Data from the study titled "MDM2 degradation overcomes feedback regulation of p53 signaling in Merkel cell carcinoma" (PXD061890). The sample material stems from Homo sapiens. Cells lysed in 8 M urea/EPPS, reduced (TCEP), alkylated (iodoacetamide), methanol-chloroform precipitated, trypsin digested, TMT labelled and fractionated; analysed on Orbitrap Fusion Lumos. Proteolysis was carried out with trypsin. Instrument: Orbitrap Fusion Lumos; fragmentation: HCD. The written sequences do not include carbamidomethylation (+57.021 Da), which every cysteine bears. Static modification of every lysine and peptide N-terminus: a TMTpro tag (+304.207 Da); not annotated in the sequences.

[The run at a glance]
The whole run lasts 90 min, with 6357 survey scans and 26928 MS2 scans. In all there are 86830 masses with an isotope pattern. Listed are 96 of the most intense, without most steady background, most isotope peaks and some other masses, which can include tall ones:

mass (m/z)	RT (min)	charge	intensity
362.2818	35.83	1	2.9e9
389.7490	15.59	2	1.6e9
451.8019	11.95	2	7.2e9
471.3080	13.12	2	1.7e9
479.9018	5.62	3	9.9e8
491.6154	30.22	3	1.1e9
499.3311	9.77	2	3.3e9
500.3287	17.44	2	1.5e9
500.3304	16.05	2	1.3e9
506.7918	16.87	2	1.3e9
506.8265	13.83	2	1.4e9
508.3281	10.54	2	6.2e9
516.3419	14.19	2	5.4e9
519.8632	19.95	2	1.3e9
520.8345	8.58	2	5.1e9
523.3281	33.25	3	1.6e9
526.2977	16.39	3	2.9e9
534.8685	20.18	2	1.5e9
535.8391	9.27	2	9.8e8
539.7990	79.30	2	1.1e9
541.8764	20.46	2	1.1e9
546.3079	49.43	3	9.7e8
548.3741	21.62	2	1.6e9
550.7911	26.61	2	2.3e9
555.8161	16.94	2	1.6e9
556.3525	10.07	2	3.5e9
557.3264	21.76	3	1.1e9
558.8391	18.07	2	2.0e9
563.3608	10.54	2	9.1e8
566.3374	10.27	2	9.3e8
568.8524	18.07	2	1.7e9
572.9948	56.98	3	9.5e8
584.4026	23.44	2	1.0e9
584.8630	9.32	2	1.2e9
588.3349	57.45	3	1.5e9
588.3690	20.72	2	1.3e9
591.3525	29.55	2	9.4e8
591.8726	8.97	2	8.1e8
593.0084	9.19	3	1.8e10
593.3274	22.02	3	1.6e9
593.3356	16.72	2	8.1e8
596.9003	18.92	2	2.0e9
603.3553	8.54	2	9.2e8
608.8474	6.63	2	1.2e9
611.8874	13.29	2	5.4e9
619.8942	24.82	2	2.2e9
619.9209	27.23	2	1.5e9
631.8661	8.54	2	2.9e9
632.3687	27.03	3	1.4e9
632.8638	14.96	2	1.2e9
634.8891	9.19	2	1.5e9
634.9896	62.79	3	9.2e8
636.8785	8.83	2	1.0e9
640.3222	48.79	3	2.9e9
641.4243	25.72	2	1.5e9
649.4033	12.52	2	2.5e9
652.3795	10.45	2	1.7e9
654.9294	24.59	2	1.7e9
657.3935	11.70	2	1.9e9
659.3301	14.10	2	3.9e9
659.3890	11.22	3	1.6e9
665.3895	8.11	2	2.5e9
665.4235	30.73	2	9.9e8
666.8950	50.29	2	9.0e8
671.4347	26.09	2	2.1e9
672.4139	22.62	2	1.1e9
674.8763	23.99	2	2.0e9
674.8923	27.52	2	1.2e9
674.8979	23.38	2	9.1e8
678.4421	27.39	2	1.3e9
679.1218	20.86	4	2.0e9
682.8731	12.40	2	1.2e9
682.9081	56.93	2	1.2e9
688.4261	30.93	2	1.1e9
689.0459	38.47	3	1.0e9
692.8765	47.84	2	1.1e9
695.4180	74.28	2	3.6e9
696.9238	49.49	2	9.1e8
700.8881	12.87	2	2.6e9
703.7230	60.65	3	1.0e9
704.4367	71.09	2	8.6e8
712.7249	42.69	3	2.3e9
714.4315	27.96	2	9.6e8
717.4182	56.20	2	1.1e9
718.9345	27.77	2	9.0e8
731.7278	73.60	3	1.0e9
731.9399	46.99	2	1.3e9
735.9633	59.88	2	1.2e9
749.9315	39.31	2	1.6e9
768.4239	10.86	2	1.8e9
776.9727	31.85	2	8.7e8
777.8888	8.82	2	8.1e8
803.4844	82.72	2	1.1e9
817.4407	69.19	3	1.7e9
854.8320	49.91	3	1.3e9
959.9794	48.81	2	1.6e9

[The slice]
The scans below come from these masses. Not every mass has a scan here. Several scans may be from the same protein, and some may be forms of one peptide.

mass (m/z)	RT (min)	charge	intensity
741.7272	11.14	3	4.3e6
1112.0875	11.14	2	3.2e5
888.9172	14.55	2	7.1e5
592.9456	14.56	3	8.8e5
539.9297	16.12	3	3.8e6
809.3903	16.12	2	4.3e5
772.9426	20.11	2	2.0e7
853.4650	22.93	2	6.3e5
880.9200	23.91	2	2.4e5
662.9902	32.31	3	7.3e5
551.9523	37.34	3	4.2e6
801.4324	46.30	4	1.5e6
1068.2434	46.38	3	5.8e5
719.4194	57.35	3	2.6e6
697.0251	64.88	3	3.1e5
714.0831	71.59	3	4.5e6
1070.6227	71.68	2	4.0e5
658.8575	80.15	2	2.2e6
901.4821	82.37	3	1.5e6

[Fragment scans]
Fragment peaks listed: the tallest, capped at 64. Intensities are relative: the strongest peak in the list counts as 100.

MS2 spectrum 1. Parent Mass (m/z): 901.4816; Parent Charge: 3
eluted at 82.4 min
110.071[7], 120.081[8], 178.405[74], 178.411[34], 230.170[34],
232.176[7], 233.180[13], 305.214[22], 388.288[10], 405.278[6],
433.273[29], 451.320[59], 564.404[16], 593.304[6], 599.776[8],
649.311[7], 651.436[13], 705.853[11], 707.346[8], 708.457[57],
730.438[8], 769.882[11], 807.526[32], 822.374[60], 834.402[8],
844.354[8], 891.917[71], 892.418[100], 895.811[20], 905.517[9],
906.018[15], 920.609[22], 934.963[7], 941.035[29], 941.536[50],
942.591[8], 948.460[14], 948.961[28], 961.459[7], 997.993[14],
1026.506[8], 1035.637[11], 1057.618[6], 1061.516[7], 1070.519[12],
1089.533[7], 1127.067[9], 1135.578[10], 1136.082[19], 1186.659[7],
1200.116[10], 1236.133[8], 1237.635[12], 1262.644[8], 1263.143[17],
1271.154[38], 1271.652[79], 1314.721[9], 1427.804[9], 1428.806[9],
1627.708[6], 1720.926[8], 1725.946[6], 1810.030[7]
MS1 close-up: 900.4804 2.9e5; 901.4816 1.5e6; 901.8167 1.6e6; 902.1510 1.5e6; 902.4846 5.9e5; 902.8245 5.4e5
Best match: QCNDAPVSVLQEDIVGSLK + a sodium ion in place of a proton (+21.982 Da) (site open)
Probability correct: 0.90
Interpreted peaks:
305.214 tag ion
405.278 a1
433.273 b1
451.320 y1
564.404 y2
593.304 b2
651.436 y3
707.346 b3
708.457 y4
807.526 y5
822.374 b4
895.811 p-NH3³⁺
905.517 y14²⁺
906.018 y14²⁺ iso1
920.609 y6
941.035 y15²⁺
941.536 y15²⁺ iso1
1035.637 y7
1089.533 b7
1127.067 y18-NH3²⁺
1135.578 y18²⁺
1136.082 y18²⁺ iso1
1186.659 y8
1314.721 y9
1427.804 y10
1428.806 y10 iso1
1810.030 y14

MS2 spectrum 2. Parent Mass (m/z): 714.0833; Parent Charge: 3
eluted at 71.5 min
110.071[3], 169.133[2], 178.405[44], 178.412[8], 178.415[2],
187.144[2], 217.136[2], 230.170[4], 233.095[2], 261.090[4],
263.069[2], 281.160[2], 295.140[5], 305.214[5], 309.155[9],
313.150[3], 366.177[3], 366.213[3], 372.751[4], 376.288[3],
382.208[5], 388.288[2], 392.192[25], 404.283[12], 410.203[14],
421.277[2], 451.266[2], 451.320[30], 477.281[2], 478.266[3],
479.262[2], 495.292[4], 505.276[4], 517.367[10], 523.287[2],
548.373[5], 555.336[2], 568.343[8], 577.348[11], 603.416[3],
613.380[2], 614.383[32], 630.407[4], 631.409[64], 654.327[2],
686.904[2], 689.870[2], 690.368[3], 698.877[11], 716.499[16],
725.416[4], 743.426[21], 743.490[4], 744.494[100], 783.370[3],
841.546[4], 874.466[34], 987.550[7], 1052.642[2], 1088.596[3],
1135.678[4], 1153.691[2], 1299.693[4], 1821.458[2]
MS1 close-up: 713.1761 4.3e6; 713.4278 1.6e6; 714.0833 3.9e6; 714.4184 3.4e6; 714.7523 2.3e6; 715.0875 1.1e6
Best match: VLNLPPNTIMEYK
Probability correct: 0.99
Interpreted peaks:
233.095 int ME-CO
261.090 int ME
295.140 int PNT-H2O
305.214 tag ion
309.155 int PPN
313.150 int PNT
376.288 a1
404.283 b1
410.203 int PPNT
451.320 y1
517.367 b2
523.287 int PPNTI
603.416 a3
614.383 y2
631.409 b3
654.327 int PPNTIM
689.870 y9-H2O²⁺
690.368 y9-NH3²⁺
698.877 y9²⁺
716.499 a4
725.416 y3-H2O
743.426 y3
744.494 b4
841.546 b5
874.466 y4
987.550 y5
1052.642 b7
1088.596 y6
1135.678 b8-H2O
1153.691 b8
1299.693 y8

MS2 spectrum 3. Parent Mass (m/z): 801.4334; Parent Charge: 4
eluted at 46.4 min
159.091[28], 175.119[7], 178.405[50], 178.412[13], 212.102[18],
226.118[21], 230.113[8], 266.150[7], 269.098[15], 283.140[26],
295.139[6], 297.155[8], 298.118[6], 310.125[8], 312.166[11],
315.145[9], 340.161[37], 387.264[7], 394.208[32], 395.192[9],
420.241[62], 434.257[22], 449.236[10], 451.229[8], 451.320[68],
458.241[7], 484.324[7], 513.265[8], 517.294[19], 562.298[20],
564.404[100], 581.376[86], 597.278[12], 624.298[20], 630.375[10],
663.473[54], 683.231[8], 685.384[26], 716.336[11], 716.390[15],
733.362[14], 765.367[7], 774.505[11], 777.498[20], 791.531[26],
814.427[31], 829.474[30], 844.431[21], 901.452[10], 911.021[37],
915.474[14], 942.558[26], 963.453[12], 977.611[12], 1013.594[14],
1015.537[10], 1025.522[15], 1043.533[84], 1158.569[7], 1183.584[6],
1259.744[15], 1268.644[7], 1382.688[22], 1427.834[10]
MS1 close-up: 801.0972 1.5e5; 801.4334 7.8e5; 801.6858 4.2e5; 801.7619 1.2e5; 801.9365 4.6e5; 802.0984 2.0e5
Best match: DPPAETQPQNPPAQPAPNAWQVIK
Probability correct: 0.99
Interpreted peaks:
159.091 Imm-W
212.102 int NP
226.118 int QP
230.113 int TQ
266.150 int PPA
283.140 int APN
297.155 int PAQ
315.145 int WQ
340.161 int PQN
394.208 int PPAQ
395.192 int PPAE
420.241 b1
451.229 int PAPNA
451.320 y1
517.294 b2
562.298 int PPAQPA
564.404 y2
597.278 int PNAWQ
624.298 int PPAETQ
630.375 y8²⁺
663.473 y3
685.384 b4
774.505 y4-NH3
791.531 y4
814.427 b5
911.021 y14²⁺
915.474 b6
977.611 y5
1015.537 a7
1025.522 b7-H2O
1043.533 b7
1259.744 y8
1268.644 b9
1382.688 b10
1427.834 y10

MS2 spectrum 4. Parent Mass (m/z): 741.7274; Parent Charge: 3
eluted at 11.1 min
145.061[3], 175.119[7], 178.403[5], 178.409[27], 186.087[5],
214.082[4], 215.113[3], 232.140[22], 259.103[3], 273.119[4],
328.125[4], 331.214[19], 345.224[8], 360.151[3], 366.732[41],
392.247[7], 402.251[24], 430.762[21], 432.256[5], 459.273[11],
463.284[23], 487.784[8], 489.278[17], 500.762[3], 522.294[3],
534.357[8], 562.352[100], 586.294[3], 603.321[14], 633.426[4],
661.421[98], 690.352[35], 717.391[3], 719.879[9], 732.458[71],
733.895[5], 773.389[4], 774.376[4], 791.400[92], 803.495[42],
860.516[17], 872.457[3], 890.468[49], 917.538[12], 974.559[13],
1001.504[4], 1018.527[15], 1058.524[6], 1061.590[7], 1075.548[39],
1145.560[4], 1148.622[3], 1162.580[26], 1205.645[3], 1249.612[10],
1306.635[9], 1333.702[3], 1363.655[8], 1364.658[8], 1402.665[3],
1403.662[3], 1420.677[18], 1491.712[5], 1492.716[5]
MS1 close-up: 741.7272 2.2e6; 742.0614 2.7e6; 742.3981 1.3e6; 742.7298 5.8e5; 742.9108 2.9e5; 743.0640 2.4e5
Best match: SAVVAAGGGSSGQVTSNGSIGR
Probability correct: 0.99
Interpreted peaks:
145.061 int GS
175.119 y1
186.087 int GQ
215.113 y2-NH3
232.140 y2
259.103 int SNG
273.119 int SGQ
345.224 y3
360.151 int SSGQ
392.247 b1
432.256 y4
463.284 b2
489.278 y5
500.762 y10-H2O²⁺
534.357 a3
562.352 b3
586.294 y6-NH3
603.321 y6
633.426 a4
661.421 b4
690.352 y7
732.458 b5
773.389 y8-H2O
774.376 y8-NH3
791.400 y8
803.495 b6
860.516 b7
872.457 y9-H2O
890.468 y9
917.538 b8
974.559 b9
1001.504 y10-NH3
1018.527 y10
1058.524 y11-NH3
1061.590 b10
1075.548 y11
1145.560 y12-NH3
1148.622 b11
1162.580 y12
1205.645 b12
1249.612 y13
1306.635 y14
1333.702 b13
1363.655 y15
1364.658 y15 iso1
1402.665 y16-H2O
1403.662 y16-NH3
1420.677 y16
1491.712 y17
1492.716 y17 iso1

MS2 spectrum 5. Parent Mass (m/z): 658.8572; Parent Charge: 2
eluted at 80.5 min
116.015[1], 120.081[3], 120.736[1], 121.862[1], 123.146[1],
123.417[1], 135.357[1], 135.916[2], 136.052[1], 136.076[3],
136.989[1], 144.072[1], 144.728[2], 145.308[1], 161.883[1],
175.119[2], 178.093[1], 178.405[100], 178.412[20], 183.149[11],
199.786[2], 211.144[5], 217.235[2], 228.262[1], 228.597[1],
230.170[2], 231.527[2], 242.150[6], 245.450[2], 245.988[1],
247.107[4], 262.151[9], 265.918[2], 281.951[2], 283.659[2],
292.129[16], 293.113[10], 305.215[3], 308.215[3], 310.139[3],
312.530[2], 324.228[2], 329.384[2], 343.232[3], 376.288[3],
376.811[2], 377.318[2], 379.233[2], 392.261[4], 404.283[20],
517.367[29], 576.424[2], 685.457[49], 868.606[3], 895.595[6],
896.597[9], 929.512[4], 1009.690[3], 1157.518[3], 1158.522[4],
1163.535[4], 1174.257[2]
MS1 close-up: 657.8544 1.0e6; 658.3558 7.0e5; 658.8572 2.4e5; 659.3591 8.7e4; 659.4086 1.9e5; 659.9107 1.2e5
Best match: unassigned

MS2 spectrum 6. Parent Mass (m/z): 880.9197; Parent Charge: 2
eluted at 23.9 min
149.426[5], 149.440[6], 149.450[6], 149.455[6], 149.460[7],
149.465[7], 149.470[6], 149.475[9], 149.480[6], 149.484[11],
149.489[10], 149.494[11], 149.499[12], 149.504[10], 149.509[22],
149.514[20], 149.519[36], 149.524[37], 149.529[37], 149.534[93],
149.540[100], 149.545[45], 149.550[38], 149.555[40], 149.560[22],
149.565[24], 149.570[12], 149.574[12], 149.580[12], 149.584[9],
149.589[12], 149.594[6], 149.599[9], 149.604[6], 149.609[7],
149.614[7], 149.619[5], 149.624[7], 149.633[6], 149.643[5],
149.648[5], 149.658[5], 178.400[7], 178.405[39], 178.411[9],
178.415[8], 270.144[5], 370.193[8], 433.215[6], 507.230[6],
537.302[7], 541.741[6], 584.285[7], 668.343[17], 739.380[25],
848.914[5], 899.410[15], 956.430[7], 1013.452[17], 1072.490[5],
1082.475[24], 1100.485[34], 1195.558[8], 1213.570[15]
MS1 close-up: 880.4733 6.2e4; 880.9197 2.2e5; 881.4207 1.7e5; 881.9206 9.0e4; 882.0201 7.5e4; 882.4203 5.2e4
Best match: TMMACGGSIQTSVN
Probability correct: 0.99
Interpreted peaks:
537.302 b2
668.343 b3
739.380 b4
899.410 b5
956.430 b6
1013.452 b7
1072.490 a8
1082.475 b8-H2O
1100.485 b8
1195.558 b9-H2O
1213.570 b9

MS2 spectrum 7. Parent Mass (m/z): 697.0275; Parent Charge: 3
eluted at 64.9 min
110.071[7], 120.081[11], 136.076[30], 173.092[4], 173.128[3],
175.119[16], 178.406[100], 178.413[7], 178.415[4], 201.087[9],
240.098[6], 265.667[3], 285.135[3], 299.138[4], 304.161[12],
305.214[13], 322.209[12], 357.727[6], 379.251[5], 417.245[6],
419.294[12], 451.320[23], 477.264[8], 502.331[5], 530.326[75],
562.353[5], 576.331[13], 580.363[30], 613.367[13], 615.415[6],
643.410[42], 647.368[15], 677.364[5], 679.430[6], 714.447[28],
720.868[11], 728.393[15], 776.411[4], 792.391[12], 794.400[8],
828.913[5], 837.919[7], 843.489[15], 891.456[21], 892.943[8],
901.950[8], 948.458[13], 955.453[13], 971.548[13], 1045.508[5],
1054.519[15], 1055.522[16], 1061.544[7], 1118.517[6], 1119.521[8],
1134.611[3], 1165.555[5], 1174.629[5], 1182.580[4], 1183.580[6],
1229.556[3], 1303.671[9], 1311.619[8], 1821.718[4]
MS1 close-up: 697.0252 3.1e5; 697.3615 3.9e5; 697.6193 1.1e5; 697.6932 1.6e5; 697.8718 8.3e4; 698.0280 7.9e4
Best match: PQLAEQYYDM(+15.99)LIER
Probability correct: 0.99
Interpreted peaks:
136.076 Imm-Y
175.119 y1
265.667 y4²⁺
304.161 y2
305.214 tag ion
417.245 y3
502.331 a2
530.326 b2
613.367 y5-CH4SO
615.415 a3
643.410 b3
677.364 y5
714.447 b4
728.393 y6-CH4SO
792.391 y6
843.489 b5
891.456 y7-CH4SO
955.453 y7
971.548 b6
1054.519 y8-CH4SO
1055.522 y8-CH4SO iso1
1118.517 y8
1119.521 y8 iso1
1134.611 b7
1182.580 y9-CH4SO
1183.580 y9-CH4SO iso1
1229.556 y9-NH3
1311.619 y10-CH4SO

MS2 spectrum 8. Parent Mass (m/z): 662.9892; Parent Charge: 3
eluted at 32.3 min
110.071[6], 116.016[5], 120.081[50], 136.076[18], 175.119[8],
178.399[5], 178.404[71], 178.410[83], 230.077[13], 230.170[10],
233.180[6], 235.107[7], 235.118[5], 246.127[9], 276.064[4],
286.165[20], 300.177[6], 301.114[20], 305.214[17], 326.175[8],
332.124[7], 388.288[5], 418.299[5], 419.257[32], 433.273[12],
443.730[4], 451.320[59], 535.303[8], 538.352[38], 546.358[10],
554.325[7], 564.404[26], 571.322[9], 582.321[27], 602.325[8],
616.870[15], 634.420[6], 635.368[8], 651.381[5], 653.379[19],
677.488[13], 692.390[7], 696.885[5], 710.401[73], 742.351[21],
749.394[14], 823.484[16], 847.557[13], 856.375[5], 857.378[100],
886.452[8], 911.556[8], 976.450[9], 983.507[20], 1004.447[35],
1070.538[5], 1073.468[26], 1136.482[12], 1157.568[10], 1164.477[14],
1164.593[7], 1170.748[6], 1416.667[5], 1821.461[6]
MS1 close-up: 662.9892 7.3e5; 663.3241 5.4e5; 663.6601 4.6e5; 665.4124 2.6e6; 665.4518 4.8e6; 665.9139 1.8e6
Best match: NYCDFCLGDSK
Probability correct: 0.99
Interpreted peaks:
120.081 Imm-F
136.076 Imm-Y
276.064 int CD
305.214 tag ion
419.257 b1
451.320 y1
538.352 y2
554.325 a2
582.321 b2
635.368 y3-H2O
653.379 y3
692.390 y4-H2O
710.401 y4
742.351 b3
823.484 y5
857.378 b4
976.450 a5
983.507 y6
1004.447 b5
1136.482 a6
1164.477 b6

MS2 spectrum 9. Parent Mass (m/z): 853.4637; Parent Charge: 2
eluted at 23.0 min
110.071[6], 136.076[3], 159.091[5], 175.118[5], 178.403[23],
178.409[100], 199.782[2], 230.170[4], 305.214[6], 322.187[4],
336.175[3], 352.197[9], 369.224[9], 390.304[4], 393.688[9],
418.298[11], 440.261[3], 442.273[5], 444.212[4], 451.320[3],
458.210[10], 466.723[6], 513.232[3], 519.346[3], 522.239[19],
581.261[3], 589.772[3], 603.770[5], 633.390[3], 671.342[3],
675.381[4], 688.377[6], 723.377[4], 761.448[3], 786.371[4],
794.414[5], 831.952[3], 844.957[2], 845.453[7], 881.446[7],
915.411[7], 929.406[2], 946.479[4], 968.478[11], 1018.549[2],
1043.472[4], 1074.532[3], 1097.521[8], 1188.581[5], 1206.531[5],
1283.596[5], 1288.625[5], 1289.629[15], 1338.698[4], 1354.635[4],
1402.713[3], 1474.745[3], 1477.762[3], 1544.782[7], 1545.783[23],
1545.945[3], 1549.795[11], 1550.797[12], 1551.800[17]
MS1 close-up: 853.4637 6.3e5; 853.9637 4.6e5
Best match: LTNQAGETFAPPR
Probability correct: 0.90
Interpreted peaks:
175.118 y1
305.214 tag ion
336.175 y6-NH3²⁺
352.197 y3-NH3
369.224 y3
390.304 a1
418.298 b1
440.261 y4
519.346 b2
633.390 b3
688.377 y6
761.448 b4
844.957 p-NH3²⁺
1018.549 b7
1288.625 y12

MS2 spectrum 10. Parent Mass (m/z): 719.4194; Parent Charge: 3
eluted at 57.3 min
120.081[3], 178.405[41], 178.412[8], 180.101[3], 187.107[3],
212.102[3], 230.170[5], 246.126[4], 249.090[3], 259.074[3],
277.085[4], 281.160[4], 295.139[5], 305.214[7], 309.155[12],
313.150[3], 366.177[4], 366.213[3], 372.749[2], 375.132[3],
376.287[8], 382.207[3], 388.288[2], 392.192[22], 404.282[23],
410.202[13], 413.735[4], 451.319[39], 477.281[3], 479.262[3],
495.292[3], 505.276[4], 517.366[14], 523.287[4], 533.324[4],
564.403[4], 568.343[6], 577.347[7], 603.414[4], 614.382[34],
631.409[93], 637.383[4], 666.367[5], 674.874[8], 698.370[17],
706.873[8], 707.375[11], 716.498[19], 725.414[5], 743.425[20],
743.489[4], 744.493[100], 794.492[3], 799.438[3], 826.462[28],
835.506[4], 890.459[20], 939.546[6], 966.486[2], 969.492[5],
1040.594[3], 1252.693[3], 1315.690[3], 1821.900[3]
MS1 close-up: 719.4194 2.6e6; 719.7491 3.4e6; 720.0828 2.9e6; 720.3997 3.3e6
Relative to scan 2, this peptide measures about 16.01 Da heavier. Shared peaks include scan 2's b1, b2, b3, b4, y1, y2 and y3. Moved by the same mass, divided by the ion's charge: that scan's y4 to 890.459, y8 to 1315.690, y9²⁺ to 706.873.
Best match: VLNLPPNTIM(+15.99)EYK
Probability correct: 0.90
Interpreted peaks:
212.102 int PN
249.090 int M(+15.99)E-CO
259.074 int M(+15.99)E-H2O
277.085 int M(+15.99)E
295.139 int PNT-H2O
305.214 tag ion
309.155 int PPN
313.150 int PNT
376.287 a1
404.282 b1
410.202 int PPNT
451.319 y1
517.366 b2
523.287 int PPNTI
603.414 a3
614.382 y2
631.409 b3
674.874 y9-CH4SO²⁺
706.873 y9²⁺
707.375 y9²⁺ iso1
716.498 a4
725.414 y3-H2O
743.425 y3
744.493 b4
826.462 y4-CH4SO
890.459 y4
939.546 y5-CH4SO
1040.594 y6-CH4SO
1315.690 y8

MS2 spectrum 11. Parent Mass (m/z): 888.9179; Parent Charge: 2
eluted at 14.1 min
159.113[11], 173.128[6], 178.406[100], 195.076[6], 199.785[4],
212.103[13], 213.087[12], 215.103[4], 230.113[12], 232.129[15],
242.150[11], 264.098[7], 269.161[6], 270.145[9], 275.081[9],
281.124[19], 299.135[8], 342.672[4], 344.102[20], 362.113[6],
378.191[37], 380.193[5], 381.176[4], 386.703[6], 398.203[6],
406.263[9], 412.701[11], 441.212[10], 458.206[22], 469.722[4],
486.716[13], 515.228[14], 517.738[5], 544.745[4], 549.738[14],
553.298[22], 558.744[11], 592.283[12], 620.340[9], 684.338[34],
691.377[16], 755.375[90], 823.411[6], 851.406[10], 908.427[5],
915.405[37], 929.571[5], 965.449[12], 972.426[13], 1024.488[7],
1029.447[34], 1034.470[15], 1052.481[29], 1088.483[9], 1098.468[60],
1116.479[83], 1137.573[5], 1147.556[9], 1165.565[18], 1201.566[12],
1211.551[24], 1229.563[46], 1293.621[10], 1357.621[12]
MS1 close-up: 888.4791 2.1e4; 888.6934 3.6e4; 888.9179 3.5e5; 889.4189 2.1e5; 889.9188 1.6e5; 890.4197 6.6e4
Against scan 6, this peptide measures about 16.00 Da heavier. Moved by the same mass: scan 6's b2 to 553.298, b3 to 684.338, b4 to 755.375, b5 to 915.405, b6 to 972.426.
Best match: TM(+15.99)MACGGSIQTSVN
Probability correct: 0.95
Interpreted peaks:
212.103 int QT-H2O
215.103 y2-NH3
230.113 int QT
232.129 y2
242.150 int IQ
275.081 int CGG
362.113 int CGGS
406.263 b1
553.298 b2
620.340 b3-CH4SO
684.338 b3
691.377 b4-CH4SO
755.375 b4
851.406 b5-CH4SO
908.427 b6-CH4SO
915.405 b5
965.449 b7-CH4SO
972.426 b6
1029.447 b7
1052.481 b8-CH4SO
1088.483 a8
1098.468 b8-H2O
1116.479 b8
1165.565 b9-CH4SO
1201.566 a9
1211.551 b9-H2O
1229.563 b9
1293.621 b10-CH4SO
1357.621 b10

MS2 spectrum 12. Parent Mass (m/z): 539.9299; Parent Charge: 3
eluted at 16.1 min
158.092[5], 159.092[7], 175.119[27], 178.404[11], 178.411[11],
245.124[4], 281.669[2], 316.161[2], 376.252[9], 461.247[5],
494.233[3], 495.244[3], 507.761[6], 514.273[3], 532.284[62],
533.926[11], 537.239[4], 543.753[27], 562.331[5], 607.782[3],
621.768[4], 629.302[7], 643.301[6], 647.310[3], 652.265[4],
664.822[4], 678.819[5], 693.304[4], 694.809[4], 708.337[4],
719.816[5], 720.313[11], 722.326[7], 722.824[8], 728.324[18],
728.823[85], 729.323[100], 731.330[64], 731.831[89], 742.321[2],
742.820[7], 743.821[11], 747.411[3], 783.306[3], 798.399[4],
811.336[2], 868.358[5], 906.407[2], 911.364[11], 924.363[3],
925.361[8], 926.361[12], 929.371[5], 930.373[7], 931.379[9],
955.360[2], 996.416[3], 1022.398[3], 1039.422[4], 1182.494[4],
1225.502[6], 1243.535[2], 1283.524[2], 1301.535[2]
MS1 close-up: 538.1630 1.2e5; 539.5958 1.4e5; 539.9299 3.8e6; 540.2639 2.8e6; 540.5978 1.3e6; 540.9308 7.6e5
Best match: AWQGAMDAGAASR plus a sodium ion in place of a proton (+21.982 Da), site not determined
Probability correct: 0.90
Interpreted peaks:
158.092 y1-NH3
159.092 Imm-W
175.119 y1
245.124 y2-NH3
316.161 y3-NH3
376.252 b1
461.247 y5
514.273 y6-H2O
532.284 y6
533.926 p-H2O³⁺
562.331 b2
621.768 y12²⁺
652.265 y7-NH3
747.411 b4
783.306 y8-NH3
911.364 y10-NH3
1039.422 y11-NH3
1225.502 y12-NH3

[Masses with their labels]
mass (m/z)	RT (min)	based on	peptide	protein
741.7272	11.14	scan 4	SAVVAAGGGSSGQVTSNGSIGR	CLPTM1
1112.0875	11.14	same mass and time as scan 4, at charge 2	SAVVAAGGGSSGQVTSNGSIGR	CLPTM1
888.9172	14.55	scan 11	TM(+15.99)MACGGSIQTSVN	CCT7
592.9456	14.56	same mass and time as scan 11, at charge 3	TM(+15.99)MACGGSIQTSVN	CCT7
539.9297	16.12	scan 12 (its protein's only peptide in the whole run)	AWQGAMDAGAASR, carrying a sodium ion in place of a proton (+21.982 Da) at an undetermined site	SAFB2 (rests on one peptide)
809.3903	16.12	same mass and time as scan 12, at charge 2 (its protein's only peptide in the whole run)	AWQGAMDAGAASR plus a sodium ion in place of a proton (+21.982 Da), site not determined	SAFB2 (rests on one peptide)
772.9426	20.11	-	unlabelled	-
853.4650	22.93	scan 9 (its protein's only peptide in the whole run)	LTNQAGETFAPPR	TBX18 (rests on one peptide)
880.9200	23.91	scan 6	TMMACGGSIQTSVN	CCT7
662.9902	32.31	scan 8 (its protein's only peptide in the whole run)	NYCDFCLGDSK	DPF2 (rests on one peptide)
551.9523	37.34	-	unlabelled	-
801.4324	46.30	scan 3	DPPAETQPQNPPAQPAPNAWQVIK	CLPTM1
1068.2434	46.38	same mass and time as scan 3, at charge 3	DPPAETQPQNPPAQPAPNAWQVIK	CLPTM1
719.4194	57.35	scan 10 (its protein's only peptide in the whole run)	VLNLPPNTIM(+15.99)EYK	EIF4E2 (rests on one peptide)
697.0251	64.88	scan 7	PQLAEQYYDM(+15.99)LIER	NIPBL
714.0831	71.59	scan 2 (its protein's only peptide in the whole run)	VLNLPPNTIMEYK	EIF4E2 (rests on one peptide)
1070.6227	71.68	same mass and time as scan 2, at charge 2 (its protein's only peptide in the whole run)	VLNLPPNTIMEYK	EIF4E2 (rests on one peptide)
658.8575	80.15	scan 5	unlabelled	-
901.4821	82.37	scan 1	QCNDAPVSVLQEDIVGSLK, carrying a sodium ion in place of a proton (+21.982 Da) at an undetermined site	NIPBL

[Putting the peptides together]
- Scans 1 and 7: 2 peptides of Nipped-B-like protein (NIPBL, Q6KC79). These scans cover residues 572-590 and 1843-1856 of its 2804 residues.
- Scans 3 and 4: 2 peptides of Putative lipid scramblase CLPTM1 (CLPTM1, O96005). These scans cover residues 12-57 of its 669 residues.